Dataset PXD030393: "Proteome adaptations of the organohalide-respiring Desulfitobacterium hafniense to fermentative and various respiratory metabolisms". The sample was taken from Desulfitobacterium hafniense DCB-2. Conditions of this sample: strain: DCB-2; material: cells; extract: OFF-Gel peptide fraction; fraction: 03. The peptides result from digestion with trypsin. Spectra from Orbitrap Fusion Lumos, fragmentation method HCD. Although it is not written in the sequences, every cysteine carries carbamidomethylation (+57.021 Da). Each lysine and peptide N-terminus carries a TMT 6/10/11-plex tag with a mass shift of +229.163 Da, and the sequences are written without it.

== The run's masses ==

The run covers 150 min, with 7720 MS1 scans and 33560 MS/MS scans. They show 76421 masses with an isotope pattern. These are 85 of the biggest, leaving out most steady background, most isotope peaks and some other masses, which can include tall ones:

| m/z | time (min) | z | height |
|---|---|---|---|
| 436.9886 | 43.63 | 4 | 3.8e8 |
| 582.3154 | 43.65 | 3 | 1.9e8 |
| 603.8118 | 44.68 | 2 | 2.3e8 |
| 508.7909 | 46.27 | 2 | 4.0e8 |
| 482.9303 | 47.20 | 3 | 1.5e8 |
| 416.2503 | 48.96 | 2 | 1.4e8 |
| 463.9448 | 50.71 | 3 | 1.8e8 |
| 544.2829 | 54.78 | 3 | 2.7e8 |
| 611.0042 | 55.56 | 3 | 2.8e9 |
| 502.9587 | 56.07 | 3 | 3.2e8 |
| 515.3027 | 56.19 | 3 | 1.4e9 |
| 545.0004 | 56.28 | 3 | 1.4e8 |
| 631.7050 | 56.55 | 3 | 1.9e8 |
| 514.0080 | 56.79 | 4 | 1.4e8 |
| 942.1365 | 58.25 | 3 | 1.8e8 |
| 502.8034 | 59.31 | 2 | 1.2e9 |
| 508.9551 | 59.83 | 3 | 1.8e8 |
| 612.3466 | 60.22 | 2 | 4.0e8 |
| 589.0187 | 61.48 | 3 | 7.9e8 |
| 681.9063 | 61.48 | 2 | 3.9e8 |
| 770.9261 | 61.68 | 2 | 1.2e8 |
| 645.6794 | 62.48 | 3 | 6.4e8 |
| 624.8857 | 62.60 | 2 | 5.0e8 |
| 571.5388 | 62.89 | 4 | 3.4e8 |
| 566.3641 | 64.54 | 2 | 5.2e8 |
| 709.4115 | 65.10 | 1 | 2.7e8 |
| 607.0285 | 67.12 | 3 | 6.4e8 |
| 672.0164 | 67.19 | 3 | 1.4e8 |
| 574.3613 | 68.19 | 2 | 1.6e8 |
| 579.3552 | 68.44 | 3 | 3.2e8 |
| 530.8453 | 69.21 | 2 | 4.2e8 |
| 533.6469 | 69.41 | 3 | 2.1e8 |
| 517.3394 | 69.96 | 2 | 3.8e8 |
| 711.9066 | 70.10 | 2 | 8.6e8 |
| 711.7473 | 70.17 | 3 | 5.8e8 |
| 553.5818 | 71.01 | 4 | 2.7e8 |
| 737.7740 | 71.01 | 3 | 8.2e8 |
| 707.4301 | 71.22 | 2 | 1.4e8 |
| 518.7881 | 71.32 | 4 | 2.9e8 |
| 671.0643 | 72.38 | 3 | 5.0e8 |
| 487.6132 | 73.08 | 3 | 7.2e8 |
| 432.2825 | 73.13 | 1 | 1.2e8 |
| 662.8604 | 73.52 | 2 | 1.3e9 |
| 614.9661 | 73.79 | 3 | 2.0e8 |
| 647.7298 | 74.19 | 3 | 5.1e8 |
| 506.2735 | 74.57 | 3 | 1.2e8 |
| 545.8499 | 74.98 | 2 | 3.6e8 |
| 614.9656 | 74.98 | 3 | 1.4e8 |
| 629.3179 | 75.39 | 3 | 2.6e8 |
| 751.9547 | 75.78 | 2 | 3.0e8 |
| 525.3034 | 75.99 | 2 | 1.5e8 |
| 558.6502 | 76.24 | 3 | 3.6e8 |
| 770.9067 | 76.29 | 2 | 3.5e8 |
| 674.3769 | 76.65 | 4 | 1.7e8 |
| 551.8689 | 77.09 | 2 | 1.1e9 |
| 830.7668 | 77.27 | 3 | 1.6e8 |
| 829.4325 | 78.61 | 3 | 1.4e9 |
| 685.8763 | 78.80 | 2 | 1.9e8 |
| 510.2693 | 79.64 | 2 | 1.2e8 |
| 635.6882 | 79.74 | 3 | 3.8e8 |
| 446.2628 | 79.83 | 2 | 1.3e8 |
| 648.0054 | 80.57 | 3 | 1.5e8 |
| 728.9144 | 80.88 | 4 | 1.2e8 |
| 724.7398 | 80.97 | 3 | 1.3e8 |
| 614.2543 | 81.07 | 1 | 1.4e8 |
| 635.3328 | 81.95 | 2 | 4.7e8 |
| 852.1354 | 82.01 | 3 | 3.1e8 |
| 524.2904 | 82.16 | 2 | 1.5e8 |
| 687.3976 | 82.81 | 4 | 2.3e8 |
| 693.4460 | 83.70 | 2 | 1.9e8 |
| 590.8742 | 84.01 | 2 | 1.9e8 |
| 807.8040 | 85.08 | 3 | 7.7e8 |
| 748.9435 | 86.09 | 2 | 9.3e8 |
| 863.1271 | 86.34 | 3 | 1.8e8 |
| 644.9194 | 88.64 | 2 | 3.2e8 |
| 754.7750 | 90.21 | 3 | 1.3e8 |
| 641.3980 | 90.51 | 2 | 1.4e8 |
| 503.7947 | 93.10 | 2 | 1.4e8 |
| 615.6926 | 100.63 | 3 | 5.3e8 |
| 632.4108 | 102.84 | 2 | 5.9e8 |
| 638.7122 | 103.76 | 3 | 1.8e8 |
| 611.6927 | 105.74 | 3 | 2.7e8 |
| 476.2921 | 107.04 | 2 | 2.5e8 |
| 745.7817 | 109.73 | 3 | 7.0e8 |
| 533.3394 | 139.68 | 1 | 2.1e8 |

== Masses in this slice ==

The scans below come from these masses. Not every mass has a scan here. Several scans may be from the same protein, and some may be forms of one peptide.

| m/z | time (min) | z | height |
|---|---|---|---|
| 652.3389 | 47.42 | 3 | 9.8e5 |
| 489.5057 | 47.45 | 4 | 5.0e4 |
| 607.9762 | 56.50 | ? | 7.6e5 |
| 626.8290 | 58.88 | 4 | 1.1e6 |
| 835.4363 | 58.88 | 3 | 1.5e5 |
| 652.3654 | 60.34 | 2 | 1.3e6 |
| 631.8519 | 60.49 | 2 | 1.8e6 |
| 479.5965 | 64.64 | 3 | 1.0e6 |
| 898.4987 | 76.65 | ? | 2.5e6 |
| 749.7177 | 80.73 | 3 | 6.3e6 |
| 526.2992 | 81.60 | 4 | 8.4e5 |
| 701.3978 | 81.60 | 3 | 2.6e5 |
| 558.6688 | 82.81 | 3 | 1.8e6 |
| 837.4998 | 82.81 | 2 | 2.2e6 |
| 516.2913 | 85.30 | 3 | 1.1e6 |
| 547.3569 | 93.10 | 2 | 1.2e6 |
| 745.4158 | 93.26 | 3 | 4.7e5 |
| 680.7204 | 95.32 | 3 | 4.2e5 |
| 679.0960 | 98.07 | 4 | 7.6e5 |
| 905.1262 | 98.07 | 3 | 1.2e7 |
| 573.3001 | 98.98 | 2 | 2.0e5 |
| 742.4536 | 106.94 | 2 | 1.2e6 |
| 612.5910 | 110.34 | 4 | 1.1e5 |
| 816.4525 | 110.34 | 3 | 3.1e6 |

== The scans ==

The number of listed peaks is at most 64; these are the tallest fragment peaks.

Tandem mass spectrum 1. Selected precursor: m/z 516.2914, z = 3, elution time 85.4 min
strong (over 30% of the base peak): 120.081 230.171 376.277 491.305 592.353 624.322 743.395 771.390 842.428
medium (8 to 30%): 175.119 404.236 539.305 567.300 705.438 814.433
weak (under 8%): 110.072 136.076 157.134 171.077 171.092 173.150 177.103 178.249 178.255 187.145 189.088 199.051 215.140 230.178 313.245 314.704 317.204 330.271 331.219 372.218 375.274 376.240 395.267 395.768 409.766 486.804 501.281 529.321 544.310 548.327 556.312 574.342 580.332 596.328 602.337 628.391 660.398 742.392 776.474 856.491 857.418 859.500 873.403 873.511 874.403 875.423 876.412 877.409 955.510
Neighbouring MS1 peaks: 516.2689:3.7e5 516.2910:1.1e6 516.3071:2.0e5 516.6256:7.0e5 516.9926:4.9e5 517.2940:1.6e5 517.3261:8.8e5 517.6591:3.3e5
Identified fragments:
120.08 → F immonium
136.08 → Y immonium
187.15 → internal IT-CO
215.14 → internal IT
230.17 → cleaved tag
317.20 → b1
376.24 → a2
376.28 → y1
404.24 → b2
491.31 → y2
539.31 → a3
567.30 → b3
574.34 → y3-H2O
592.35 → y3
596.33 → a4
624.32 → b4
705.44 → y4
743.40 → a5
771.39 → b5
776.47 → y5
814.43 → a6
842.43 → b6
955.51 → b7
Proposed peptide: SSYGFAITDK
Certainty: very high, 99%
Source protein: 2-hydroxyglutaryl-CoA dehydratase D-component (Dhaf_3912, B8FSD9)

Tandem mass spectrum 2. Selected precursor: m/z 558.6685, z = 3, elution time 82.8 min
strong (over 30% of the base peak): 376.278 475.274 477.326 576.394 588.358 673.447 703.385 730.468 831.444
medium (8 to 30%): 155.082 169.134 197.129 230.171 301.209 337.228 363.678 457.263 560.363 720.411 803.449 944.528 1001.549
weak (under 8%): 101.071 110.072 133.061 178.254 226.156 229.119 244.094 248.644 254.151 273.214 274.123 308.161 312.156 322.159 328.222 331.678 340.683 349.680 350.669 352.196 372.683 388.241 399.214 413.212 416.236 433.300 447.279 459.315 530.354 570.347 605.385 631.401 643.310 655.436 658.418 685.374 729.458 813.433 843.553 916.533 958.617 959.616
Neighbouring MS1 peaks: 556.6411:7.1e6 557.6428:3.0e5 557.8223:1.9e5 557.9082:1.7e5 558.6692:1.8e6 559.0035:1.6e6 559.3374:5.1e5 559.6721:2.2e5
Identified fragments:
101.07 → Q immonium
155.08 → internal GP
169.13 → internal PV-CO
197.13 → internal PV
229.12 → internal LD
230.17 → cleaved tag
244.09 → internal DQ
254.15 → internal GPV
273.21 → a1
301.21 → b1
328.22 → y4-H2O++
337.23 → y4++
376.28 → y1
388.24 → b2
447.28 → a3
457.26 → b3-H2O
459.32 → y2-H2O
475.27 → b3
477.33 → y2
560.36 → a4
570.35 → b4-H2O
576.39 → y3
588.36 → b4
655.44 → y4-H2O
673.45 → y4
685.37 → b5-H2O
703.39 → b5
730.47 → y5
803.45 → a6
813.43 → b6-H2O
831.44 → b6
843.55 → y6
916.53 → a7
944.53 → b7
1001.55 → b8
Proposed peptide: ASSLDQIGPVTK
Certainty: very high, 99%
Source protein: Glutamyl-tRNA(Gln) amidotransferase subunit A (gatA, B8FP46)

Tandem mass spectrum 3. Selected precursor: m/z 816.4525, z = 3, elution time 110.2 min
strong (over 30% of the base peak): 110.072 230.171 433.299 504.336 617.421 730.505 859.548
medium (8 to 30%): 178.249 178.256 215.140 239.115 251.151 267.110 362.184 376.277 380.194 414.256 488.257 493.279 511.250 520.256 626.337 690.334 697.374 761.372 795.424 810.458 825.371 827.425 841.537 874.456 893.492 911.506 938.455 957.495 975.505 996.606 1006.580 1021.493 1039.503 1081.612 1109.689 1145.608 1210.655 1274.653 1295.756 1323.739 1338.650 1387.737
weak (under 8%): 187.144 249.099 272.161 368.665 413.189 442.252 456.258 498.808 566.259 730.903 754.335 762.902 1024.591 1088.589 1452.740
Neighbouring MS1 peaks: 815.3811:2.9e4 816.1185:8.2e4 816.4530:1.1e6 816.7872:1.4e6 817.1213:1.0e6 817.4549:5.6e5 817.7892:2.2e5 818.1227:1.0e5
Identified fragments:
110.07 → H immonium
187.14 → internal LT-CO
215.14 → internal LT
230.17 → cleaved tag
239.12 → internal HE-CO
249.10 → internal HE-H2O
251.15 → internal LH
267.11 → internal HE
272.16 → internal TIG
362.18 → internal ELH-H2O
376.28 → y1
380.19 → internal ELH
433.30 → y2
442.25 → b2-CH4SO
493.28 → internal LHEL
498.81 → y7++
504.34 → y3
617.42 → y4
690.33 → b4-CH4SO
730.51 → y5
754.34 → b4
761.37 → b5-CH4SO
825.37 → b5
841.54 → y6-H2O
859.55 → y6
874.46 → b6-CH4SO
938.46 → b6
975.51 → b7-CH4SO
996.61 → y7
1021.49 → b7-H2O
1039.50 → b7
1088.59 → b8-CH4SO
1109.69 → y8
1145.61 → b9-CH4SO
1274.65 → b10-CH4SO
1295.76 → y10
1338.65 → b10
1387.74 → b11-CH4SO
Proposed peptide: M[Oxidation]EM[Oxidation]TALTIGELHELLAGK
Certainty: very high, 99%
Source protein: Glutamyl-tRNA(Gln) amidotransferase subunit A (gatA, B8FP46)

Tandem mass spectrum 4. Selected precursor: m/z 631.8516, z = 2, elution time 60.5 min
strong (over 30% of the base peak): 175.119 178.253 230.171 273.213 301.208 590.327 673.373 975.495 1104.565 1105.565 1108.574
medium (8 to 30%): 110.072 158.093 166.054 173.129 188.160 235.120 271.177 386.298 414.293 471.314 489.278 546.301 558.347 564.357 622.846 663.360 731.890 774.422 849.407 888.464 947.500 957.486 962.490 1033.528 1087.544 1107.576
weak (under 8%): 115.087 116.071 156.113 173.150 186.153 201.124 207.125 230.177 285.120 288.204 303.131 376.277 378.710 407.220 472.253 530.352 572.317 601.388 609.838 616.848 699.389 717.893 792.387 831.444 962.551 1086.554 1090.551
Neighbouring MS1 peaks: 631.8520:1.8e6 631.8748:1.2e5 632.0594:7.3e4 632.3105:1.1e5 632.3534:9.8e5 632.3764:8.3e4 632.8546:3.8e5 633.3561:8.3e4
Identified fragments:
158.09 → y1-NH3
173.13 → internal SI-CO
175.12 → y1
201.12 → internal SI
230.17 → cleaved tag
271.18 → y2-NH3
273.21 → a1
288.20 → y2
301.21 → b1
303.13 → internal TGGS
386.30 → a2
414.29 → b2
471.31 → b3
472.25 → y5-NH3
489.28 → y5
530.35 → a4
558.35 → b4
572.32 → y6-H2O
590.33 → y6
622.85 → precursor-H2O++
673.37 → b5
774.42 → b6
792.39 → y8
831.44 → b7
849.41 → y9
888.46 → b8
947.50 → a9
957.49 → b9-H2O
962.49 → y10
975.50 → b9
Proposed peptide: ALGSDTGGSIR
Certainty: very high, 99%
Source protein: Glutamyl-tRNA(Gln) amidotransferase subunit A (gatA, B8FP46)

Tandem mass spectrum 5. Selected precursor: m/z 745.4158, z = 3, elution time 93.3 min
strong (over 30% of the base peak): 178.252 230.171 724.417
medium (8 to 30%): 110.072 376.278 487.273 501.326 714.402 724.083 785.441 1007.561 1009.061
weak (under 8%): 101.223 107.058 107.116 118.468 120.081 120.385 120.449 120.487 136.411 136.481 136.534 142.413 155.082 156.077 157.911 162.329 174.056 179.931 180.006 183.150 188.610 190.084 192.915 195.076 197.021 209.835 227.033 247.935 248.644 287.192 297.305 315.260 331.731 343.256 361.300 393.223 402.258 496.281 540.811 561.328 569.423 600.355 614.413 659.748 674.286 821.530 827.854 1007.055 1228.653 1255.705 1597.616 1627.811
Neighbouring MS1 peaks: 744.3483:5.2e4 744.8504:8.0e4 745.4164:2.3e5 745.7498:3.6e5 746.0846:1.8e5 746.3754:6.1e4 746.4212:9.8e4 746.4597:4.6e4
Identified fragments:
230.17 → cleaved tag
287.19 → b1
376.28 → y1
487.27 → b3
600.36 → b4
714.40 → b5
724.08 → precursor-CH4SO+++
724.42 → precursor-CH4SO+++ iso1
785.44 → b6
Proposed peptide: GAELNALEAELQSM[Oxidation]RK
Certainty: moderate, 80%
Source protein: Flagellar biosynthesis protein FlhF (Dhaf_4133, B8FTQ0), if the peptide is right

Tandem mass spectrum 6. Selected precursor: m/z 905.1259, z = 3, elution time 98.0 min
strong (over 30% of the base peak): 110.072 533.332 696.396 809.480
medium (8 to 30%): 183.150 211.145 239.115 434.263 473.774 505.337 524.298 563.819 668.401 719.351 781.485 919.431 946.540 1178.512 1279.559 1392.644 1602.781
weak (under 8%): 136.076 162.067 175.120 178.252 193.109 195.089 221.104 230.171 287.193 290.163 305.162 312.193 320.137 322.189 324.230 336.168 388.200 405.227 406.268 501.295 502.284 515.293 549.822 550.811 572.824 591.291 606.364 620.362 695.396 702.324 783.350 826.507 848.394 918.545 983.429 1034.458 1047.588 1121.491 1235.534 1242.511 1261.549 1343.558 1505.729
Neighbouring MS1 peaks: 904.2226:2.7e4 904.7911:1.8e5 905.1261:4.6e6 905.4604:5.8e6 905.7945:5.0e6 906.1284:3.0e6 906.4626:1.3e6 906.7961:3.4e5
Identified fragments:
110.07 → H immonium
136.08 → Y immonium
175.12 → y1
183.15 → internal PI-CO
211.15 → internal PI
221.10 → internal HT-H2O
230.17 → cleaved tag
239.12 → internal HT
287.19 → b1
305.16 → y2-NH3
312.19 → internal TPI
322.19 → y2
324.23 → internal PII
336.17 → internal HTP
405.23 → y3-CH4SO
406.27 → a2
434.26 → b2
473.77 → b6++
505.34 → a3
515.29 → b7-H2O++
524.30 → b7++
533.33 → b3
563.82 → b8-H2O++
572.82 → b8++
591.29 → y5-CH4SO
620.36 → b9-H2O++
668.40 → a4
696.40 → b4
719.35 → y7-CH4SO
781.49 → a5
783.35 → y7
809.48 → b5
848.39 → y8-CH4SO
918.55 → a6
919.43 → y9-CH4SO
946.54 → b6
983.43 → y9
1034.46 → y10-CH4SO
1047.59 → b7
1121.49 → y11-CH4SO
1178.51 → y12-CH4SO
1242.51 → y12
1279.56 → y13-CH4SO
1343.56 → y13
1392.64 → y14-CH4SO
1505.73 → y15-CH4SO
1602.78 → y16-CH4SO
Proposed peptide: GFVYIHTPIITGSDAEGAGEM[Oxidation]FR
Certainty: very high, 99%
Source protein: Asparagine--tRNA ligase (asnS, Q24MK1)

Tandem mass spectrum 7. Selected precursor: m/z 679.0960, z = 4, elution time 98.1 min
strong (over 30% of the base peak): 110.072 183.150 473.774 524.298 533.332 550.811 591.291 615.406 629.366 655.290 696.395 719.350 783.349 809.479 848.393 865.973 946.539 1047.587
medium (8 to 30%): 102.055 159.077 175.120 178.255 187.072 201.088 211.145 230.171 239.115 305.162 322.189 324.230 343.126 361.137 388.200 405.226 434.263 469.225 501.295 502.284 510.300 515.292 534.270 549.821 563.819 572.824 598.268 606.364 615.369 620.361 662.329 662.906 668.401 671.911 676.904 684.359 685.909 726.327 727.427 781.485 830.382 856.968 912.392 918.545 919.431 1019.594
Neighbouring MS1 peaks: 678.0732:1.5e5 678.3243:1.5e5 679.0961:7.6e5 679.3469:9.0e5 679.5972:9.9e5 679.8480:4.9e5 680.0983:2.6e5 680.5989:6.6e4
The same neutral mass as scan 6, in a different charge state and at about the same time. Shared peaks include scan 6's b6, b6++, b7, b7++, b8++, y1, y2 and y7.
Identified fragments:
102.06 → E immonium
110.07 → H immonium
159.08 → internal TG
175.12 → y1
183.15 → internal PI-CO
187.07 → internal DA
201.09 → internal AE
211.15 → internal PI
230.17 → cleaved tag
239.12 → internal HT
305.16 → y2-NH3
322.19 → y2
324.23 → internal PII
361.14 → internal TGSD
405.23 → y3-CH4SO
434.26 → b2
469.23 → y3
473.77 → b6++
515.29 → b7-H2O++
524.30 → b7++
533.33 → b3
534.27 → y4-CH4SO
563.82 → b8-H2O++
572.82 → b8++
591.29 → y5-CH4SO
598.27 → y4
620.36 → b9-H2O++
629.37 → b9++
655.29 → y5
662.33 → y6-CH4SO
668.40 → a4
676.90 → b10-H2O++
685.91 → b10++
696.40 → b4
719.35 → y7-CH4SO
726.33 → y6
727.43 → b11-H2O++
781.49 → a5
783.35 → y7
809.48 → b5
848.39 → y8-CH4SO
856.97 → b14-H2O++
865.97 → b14++
912.39 → y8
918.55 → a6
919.43 → y9-CH4SO
946.54 → b6
1019.59 → a7
1047.59 → b7
Proposed peptide: GFVYIHTPIITGSDAEGAGEM[Oxidation]FR
Certainty: very high, 99%
Source protein: Asparagine--tRNA ligase (asnS, Q24MK1)

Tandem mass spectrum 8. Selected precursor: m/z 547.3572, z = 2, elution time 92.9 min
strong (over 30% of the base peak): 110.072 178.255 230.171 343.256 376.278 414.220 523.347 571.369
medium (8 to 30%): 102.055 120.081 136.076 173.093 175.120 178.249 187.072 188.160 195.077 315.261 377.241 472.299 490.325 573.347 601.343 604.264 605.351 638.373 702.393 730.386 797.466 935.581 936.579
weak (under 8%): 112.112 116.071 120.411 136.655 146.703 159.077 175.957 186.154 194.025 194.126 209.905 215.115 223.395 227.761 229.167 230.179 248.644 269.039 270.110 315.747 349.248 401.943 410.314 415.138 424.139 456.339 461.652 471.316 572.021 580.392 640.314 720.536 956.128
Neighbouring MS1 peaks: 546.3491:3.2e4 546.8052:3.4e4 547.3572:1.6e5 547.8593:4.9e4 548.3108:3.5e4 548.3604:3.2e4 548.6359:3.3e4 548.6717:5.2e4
Identified fragments: no assignments
Proposed peptide: no peptide assigned

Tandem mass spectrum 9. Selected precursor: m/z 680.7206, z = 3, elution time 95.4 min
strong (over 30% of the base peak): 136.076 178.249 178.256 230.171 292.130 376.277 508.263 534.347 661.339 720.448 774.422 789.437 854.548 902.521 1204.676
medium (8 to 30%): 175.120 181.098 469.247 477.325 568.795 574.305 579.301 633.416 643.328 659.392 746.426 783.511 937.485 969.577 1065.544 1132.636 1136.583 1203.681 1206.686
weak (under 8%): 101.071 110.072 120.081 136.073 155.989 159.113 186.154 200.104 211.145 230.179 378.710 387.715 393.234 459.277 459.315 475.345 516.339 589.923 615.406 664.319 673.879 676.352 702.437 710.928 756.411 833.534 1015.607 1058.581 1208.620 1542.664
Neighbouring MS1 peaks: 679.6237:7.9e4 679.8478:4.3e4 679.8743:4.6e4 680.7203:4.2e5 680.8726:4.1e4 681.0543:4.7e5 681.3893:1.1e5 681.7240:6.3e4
Identified fragments:
101.07 → Q immonium
136.08 → Y immonium
200.10 → internal QA
230.17 → cleaved tag
292.13 → internal YQ
376.28 → y1
459.28 → b2
459.32 → y2-H2O
477.33 → y2
516.34 → y3-H2O
534.35 → y3
574.31 → b3
615.41 → y4-H2O
633.42 → y4
643.33 → b4-H2O
661.34 → b4
702.44 → y5-H2O
720.45 → y5
746.43 → a5
756.41 → b5-H2O
774.42 → b5
833.53 → y6
937.49 → b6
1065.54 → b7
1136.58 → b8
Proposed peptide: TQDSIYQAALSVGTK
Certainty: very high, 99%
Source protein: Flagellar hook-associated protein 3 (Dhaf_4194, B8FTV9)
Likely interfering peptide: YDAPLLLTAR, charge 2, m/z 681.41; its peaks: y1 175.12, b2 508.26, b3 579.30, b4 676.35, y7 783.51, b5 789.44, y8 854.55, b6 902.52, y9 969.58, b7 1015.61

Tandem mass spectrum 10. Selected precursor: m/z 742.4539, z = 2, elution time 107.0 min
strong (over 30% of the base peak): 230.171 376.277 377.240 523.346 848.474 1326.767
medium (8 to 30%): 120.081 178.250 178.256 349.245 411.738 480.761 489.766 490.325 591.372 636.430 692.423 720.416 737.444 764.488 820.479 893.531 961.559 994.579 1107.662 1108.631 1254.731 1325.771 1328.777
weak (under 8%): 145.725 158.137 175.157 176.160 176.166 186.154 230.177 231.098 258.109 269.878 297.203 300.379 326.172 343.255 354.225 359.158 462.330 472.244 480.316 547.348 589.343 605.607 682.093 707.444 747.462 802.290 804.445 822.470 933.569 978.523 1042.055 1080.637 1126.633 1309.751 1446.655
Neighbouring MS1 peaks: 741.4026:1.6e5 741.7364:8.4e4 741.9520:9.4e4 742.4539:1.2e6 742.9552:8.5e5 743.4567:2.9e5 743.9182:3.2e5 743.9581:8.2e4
Identified fragments:
120.08 → F immonium
230.17 → cleaved tag
231.10 → internal TE
258.11 → internal EQ
349.25 → a1
359.16 → internal TEQ
376.28 → y1
377.24 → b1
462.33 → a2
472.24 → internal LTEQ
490.33 → b2
523.35 → y2
591.37 → b3
636.43 → y3
692.42 → a4
720.42 → b4
747.46 → y4-NH3
764.49 → y4
820.48 → a5
848.47 → b5
893.53 → y5
933.57 → a6
961.56 → b6
994.58 → y6
1080.64 → a7
1107.66 → y7
1108.63 → b7
Proposed peptide: FLTEQIFK
Certainty: very high, 99%
Source protein: Asparagine--tRNA ligase (asnS, Q24MK1)

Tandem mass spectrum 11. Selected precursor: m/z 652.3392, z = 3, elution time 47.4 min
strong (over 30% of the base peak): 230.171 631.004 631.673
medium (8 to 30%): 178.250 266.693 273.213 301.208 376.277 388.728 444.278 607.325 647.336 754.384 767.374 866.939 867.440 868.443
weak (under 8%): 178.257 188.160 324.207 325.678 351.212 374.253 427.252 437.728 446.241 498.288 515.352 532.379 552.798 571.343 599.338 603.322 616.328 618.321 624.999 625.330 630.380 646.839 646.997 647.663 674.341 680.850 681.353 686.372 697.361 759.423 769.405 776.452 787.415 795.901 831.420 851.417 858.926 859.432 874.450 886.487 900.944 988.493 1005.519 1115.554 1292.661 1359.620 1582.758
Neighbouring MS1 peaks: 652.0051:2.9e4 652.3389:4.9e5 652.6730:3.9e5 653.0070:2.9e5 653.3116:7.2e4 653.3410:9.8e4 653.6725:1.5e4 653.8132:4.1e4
Identified fragments:
230.17 → cleaved tag
266.69 → y2++
273.21 → a1
301.21 → b1
324.21 → y3++
376.28 → y1
388.73 → y4++
437.73 → y5-NH3++
446.24 → y5++
498.29 → b3-CH4SO
515.35 → y2-NH3
532.38 → y2
552.80 → y7++
599.34 → b4-CH4SO
603.32 → y8++
630.38 → y3-NH3
631.00 → precursor-CH4SO+++
646.84 → y9++
647.34 → y9++ iso1
686.37 → b5-CH4SO
697.36 → y10++
754.38 → y11++
759.42 → y4-NH3
776.45 → y4
787.42 → b6-CH4SO
851.42 → b6
874.45 → y5-NH3
886.49 → b7-CH4SO
988.49 → y6-NH3
1005.52 → y6
1115.55 → b9-CH4SO
1292.66 → y9
1359.62 → b11-CH4SO
Proposed peptide: AM[Oxidation]NTSTVNDEDRK
Certainty: very high, 99%
Source protein: Flagellar hook-associated protein 3 (Dhaf_4194, B8FTV9)

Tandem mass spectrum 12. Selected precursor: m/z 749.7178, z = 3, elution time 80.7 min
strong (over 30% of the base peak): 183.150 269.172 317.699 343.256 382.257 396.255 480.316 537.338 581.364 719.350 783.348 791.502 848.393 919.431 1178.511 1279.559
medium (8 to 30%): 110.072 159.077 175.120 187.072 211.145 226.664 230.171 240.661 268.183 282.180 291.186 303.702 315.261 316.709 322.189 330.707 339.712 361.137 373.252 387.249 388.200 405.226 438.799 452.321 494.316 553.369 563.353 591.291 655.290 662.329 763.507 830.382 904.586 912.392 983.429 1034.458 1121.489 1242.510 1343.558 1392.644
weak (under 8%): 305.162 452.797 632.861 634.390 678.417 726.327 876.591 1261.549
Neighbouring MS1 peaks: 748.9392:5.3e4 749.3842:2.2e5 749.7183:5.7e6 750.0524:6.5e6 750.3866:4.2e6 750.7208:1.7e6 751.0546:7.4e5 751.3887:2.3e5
Against scan 7, this peptide measures about 466.22 Da lighter. Recurring here: scan 7's y1, y2, y5, y6, y7 and y8. Shifted by that mass, divided by the ion's charge: that scan's b5 to 343.26 (b1 here), b6 to 480.32 (b2 here), b6++ to 240.66 (b2++ here), b7 to 581.36 (b3 here), b7++ to 291.19 (b3++ here).
Identified fragments:
110.07 → H immonium
159.08 → internal TG
175.12 → y1
183.15 → internal PI-CO
187.07 → internal DA
211.15 → internal PI
230.17 → cleaved tag
240.66 → b2++
282.18 → b3-H2O++
291.19 → b3++
305.16 → y2-NH3
315.26 → a1
322.19 → y2
330.71 → b4-H2O++
339.71 → b4++
343.26 → b1
361.14 → internal TGSD
387.25 → b5-H2O++
396.26 → b5++
405.23 → y3-CH4SO
452.32 → a2
452.80 → b6++
480.32 → b2
494.32 → b7-H2O++
553.37 → a3
563.35 → b3-H2O
581.36 → b3
591.29 → y5-CH4SO
632.86 → b10++
655.29 → y5
662.33 → y6-CH4SO
678.42 → b4
719.35 → y7-CH4SO
726.33 → y6
763.51 → a5
783.35 → y7
791.50 → b5
848.39 → y8-CH4SO
876.59 → a6
904.59 → b6
912.39 → y8
919.43 → y9-CH4SO
983.43 → y9
1034.46 → y10-CH4SO
1121.49 → y11-CH4SO
1178.51 → y12-CH4SO
1242.51 → y12
1279.56 → y13-CH4SO
1343.56 → y13
1392.64 → y14-CH4SO
Proposed peptide: IHTPIITGSDAEGAGEM[Oxidation]FR
Certainty: very high, 99%
Source protein: Asparagine--tRNA ligase (asnS, Q24MK1)

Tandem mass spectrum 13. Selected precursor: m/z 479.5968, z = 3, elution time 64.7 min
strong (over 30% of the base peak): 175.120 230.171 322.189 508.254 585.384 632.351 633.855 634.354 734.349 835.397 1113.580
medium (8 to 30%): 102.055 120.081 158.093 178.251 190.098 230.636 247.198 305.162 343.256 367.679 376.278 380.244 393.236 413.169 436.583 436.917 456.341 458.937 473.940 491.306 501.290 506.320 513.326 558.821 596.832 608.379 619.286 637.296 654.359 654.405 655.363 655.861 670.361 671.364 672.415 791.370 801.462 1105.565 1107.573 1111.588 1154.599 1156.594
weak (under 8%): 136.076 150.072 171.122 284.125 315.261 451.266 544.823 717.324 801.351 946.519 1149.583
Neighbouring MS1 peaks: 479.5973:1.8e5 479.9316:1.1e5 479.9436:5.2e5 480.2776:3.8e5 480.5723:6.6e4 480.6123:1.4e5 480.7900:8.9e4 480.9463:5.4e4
Identified fragments:
102.06 → E immonium
136.08 → Y immonium
230.17 → cleaved tag
230.64 → y3++
393.24 → b1
506.32 → b2
801.35 → y7-NH3
Proposed peptide: YILGEGDRRE
Certainty: high, 90%
Source protein: Flagellar biosynthesis protein FlhF (Dhaf_4133, B8FTQ0)

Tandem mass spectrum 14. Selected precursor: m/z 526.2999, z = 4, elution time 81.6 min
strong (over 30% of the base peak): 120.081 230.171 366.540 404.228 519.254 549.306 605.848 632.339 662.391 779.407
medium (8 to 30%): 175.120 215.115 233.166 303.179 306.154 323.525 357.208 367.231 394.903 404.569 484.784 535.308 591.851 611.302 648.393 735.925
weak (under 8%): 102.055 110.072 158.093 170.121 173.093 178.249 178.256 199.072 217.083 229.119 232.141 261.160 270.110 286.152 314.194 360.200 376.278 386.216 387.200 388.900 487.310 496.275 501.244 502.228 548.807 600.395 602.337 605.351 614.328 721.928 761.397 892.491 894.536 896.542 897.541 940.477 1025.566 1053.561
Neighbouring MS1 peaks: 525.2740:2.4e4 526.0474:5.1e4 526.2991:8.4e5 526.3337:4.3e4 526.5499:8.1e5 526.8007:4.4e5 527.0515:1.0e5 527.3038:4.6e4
Identified fragments:
102.06 → E immonium
110.07 → H immonium
120.08 → F immonium
158.09 → y1-NH3
173.09 → internal TA
175.12 → y1
199.07 → internal DT-H2O
215.12 → y2-NH3
217.08 → internal DT
229.12 → internal ID
230.17 → cleaved tag
232.14 → y2
233.17 → internal IF-CO
261.16 → internal IF
286.15 → y3-NH3
303.18 → y3
306.15 → b3++
323.53 → b4+++
366.54 → b5+++
367.23 → b1
386.22 → y4-H2O
387.20 → y4-NH3
404.23 → y4
484.78 → b4++
487.31 → internal KE
496.28 → b2
501.24 → y5-H2O
502.23 → y5-NH3
519.25 → y5
549.31 → b5++
600.40 → internal KEL
602.34 → internal EDK
605.85 → b6++
611.30 → b3
614.33 → y6-H2O
632.34 → y6
662.39 → b7++
735.93 → b8++
761.40 → y7-H2O
779.41 → y7
892.49 → y8
Proposed peptide: HEDKELIFIDTAGR
Certainty: very high, 99%
Source protein: Flagellar biosynthesis protein FlhF (Dhaf_4133, B8FTQ0)

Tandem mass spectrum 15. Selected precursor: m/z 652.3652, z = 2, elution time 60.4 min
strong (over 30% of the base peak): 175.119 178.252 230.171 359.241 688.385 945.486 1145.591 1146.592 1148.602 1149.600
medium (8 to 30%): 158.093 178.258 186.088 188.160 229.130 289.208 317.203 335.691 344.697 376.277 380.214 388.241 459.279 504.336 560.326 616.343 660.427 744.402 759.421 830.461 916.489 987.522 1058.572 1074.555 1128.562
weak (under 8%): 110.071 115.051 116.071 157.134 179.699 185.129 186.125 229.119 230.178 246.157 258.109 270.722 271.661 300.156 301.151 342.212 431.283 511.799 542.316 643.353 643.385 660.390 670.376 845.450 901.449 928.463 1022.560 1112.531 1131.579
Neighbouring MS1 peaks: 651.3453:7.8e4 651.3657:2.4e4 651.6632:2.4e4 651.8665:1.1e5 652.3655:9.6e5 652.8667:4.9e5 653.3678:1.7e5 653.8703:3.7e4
Identified fragments:
157.13 → internal LA-CO
158.09 → y1-NH3
175.12 → y1
185.13 → internal LA
229.12 → internal DL
229.13 → y2-NH3
230.17 → cleaved tag
246.16 → y2
258.11 → internal AAD
289.21 → a1
300.16 → internal ADL
301.15 → internal ATQ
317.20 → b1
342.21 → y3-NH3
359.24 → y3
388.24 → b2
431.28 → a3
459.28 → b3
542.32 → b4-H2O
560.33 → b4
616.34 → y6
643.35 → precursor-H2O++
660.39 → a5
670.38 → b5-H2O
688.39 → b5
744.40 → y7
759.42 → b6
830.46 → b7
845.45 → y8
916.49 → y9
928.46 → b8-NH3
945.49 → b8
987.52 → y10
1058.57 → b9
Proposed peptide: SAATQAADLAR
Certainty: very high, 99%
Source protein: Flagellar biosynthesis protein FlhF (Dhaf_4133, B8FTQ0)

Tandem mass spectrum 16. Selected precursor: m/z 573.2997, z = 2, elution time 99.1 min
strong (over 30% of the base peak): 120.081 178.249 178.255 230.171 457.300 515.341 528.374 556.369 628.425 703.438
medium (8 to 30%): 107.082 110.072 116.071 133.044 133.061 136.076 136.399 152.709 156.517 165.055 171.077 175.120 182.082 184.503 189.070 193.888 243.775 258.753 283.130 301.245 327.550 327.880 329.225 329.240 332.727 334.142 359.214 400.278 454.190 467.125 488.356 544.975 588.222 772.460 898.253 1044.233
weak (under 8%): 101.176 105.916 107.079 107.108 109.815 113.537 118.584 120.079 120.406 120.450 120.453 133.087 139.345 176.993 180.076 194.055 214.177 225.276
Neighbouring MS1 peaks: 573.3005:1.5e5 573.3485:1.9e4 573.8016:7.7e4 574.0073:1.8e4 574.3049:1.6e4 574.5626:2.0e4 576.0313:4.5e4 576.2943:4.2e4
Identified fragments:
120.08 → F immonium
133.04 → C(cam) immonium
136.08 → Y immonium
182.08 → y1
230.17 → cleaved tag
283.13 → y2
301.25 → a1
329.24 → b1
400.28 → b2
457.30 → b3
528.37 → a4
556.37 → b4
703.44 → b5
Proposed peptide: VAGVFCTY
Certainty: very high, 99%
Source protein: 2-hydroxyglutaryl-CoA dehydratase D-component (Dhaf_3912, B8FSD9)

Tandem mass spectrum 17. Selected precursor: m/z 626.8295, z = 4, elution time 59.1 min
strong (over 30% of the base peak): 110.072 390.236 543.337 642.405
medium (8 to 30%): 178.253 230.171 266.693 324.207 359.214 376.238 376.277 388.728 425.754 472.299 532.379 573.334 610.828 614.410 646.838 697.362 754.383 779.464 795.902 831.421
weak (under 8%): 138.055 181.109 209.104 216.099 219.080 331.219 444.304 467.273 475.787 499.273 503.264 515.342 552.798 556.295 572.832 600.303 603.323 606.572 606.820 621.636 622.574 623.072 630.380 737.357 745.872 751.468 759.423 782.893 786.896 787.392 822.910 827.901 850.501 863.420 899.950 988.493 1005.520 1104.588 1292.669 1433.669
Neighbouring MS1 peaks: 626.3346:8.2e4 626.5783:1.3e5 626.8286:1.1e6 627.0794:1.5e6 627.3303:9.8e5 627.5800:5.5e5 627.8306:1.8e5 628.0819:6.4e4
Compared with scan 11, the neutral mass is about 549.29 Da heavier. Shared peaks include that scan's y4++, y6, y7++, y8++, y9, y9++, y10++ and y11++. Shifted by that mass: scan 11's b1 to 850.50 (b6 here).
Identified fragments:
110.07 → H immonium
181.11 → internal HA-CO
209.10 → internal HA
216.10 → internal NT
219.08 → internal AM[Oxidation]
230.17 → cleaved tag
266.69 → y2++
324.21 → y3++
331.22 → a1
359.21 → b1
376.28 → y1
388.73 → y4++
390.24 → b5++
425.75 → b6++
444.30 → a2
472.30 → b2
499.27 → b7++
503.26 → y6++
515.34 → a3
532.38 → y2
543.34 → b3
552.80 → y7++
556.30 → b8++
603.32 → y8++
606.82 → b9++
610.83 → precursor-CH4SO++++
614.41 → a4
621.64 → y14+++
622.57 → precursor-NH3++++
630.38 → y3-NH3
642.41 → b4
646.84 → y9++
697.36 → y10++
745.87 → y11-NH3++
751.47 → a5
754.38 → y11++
759.42 → y4-NH3
779.46 → b5
795.90 → y12-CH4SO++
827.90 → y12++
831.42 → y13-CH4SO++
850.50 → b6
863.42 → y13++
988.49 → y6-NH3
1005.52 → y6
1104.59 → y7
1292.67 → y9
Proposed peptide: ELAVHAM[Oxidation]NTSTVNDEDRK
Certainty: very high, 99%
Source protein: Flagellar hook-associated protein 3 (Dhaf_4194, B8FTV9)

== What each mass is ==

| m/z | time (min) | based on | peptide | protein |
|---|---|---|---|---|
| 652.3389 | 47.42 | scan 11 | AM[Oxidation]NTSTVNDEDRK | Flagellar hook-associated protein 3 (B8FTV9) |
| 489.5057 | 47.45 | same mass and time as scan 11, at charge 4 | AM[Oxidation]NTSTVNDEDRK | Flagellar hook-associated protein 3 (B8FTV9) |
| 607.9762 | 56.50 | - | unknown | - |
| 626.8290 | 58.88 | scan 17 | ELAVHAM[Oxidation]NTSTVNDEDRK | Flagellar hook-associated protein 3 (B8FTV9) |
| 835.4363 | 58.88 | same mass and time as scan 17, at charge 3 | ELAVHAM[Oxidation]NTSTVNDEDRK | Flagellar hook-associated protein 3 (B8FTV9) |
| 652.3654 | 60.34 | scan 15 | SAATQAADLAR | Flagellar biosynthesis protein FlhF (B8FTQ0) |
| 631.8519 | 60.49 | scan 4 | ALGSDTGGSIR | gatA |
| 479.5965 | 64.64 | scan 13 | YILGEGDRRE | Flagellar biosynthesis protein FlhF (B8FTQ0) |
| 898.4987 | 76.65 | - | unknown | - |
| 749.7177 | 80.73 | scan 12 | IHTPIITGSDAEGAGEM[Oxidation]FR | asnS |
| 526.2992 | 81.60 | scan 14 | HEDKELIFIDTAGR | Flagellar biosynthesis protein FlhF (B8FTQ0) |
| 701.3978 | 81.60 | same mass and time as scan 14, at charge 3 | HEDKELIFIDTAGR | Flagellar biosynthesis protein FlhF (B8FTQ0) |
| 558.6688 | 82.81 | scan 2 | ASSLDQIGPVTK | gatA |
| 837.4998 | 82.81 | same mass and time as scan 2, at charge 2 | ASSLDQIGPVTK | gatA |
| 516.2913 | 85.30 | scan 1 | SSYGFAITDK | 2-hydroxyglutaryl-CoA dehydratase D-component (B8FSD9) |
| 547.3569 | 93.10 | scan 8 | unknown | - |
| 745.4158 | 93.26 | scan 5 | GAELNALEAELQSM[Oxidation]RK (uncertain) | Flagellar biosynthesis protein FlhF (B8FTQ0), if the peptide is right |
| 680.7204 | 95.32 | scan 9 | TQDSIYQAALSVGTK | Flagellar hook-associated protein 3 (B8FTV9) |
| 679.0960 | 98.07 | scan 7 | GFVYIHTPIITGSDAEGAGEM[Oxidation]FR | asnS |
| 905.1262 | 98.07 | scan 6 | GFVYIHTPIITGSDAEGAGEM[Oxidation]FR | asnS |
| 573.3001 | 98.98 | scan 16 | VAGVFCTY | 2-hydroxyglutaryl-CoA dehydratase D-component (B8FSD9) |
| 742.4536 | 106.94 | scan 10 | FLTEQIFK | asnS |
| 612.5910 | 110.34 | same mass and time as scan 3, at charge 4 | M[Oxidation]EM[Oxidation]TALTIGELHELLAGK | gatA |
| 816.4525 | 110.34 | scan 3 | M[Oxidation]EM[Oxidation]TALTIGELHELLAGK | gatA |

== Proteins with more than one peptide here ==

- Scans 1 and 16: 2 peptides of 2-hydroxyglutaryl-CoA dehydratase D-component (Dhaf_3912, B8FSD9). These scans cover residues 34-41 and 82-91 of its 384 residues.
- Scans 2, 3 and 4: 3 peptides of Glutamyl-tRNA(Gln) amidotransferase subunit A (gatA, B8FP46). These scans cover residues 1-18, 170-180 and 207-218 of its 491 residues.
- Scans 6, 7, 10 and 12: 3 peptides of Asparagine--tRNA ligase (asnS, Q24MK1). These scans cover residues 153-175 and 341-348 of its 463 residues.
- Scans 9, 11 and 17: 3 peptides of Flagellar hook-associated protein 3 (Dhaf_4194, B8FTV9). These scans cover residues 92-109 and 302-316 of its 327 residues.
- Scans 13, 14 and 15: 3 peptides of Flagellar biosynthesis protein FlhF (Dhaf_4133, B8FTQ0). These scans cover residues 291-304, 332-342 and 403-412 of its 412 residues. Scan 5 may belong here too.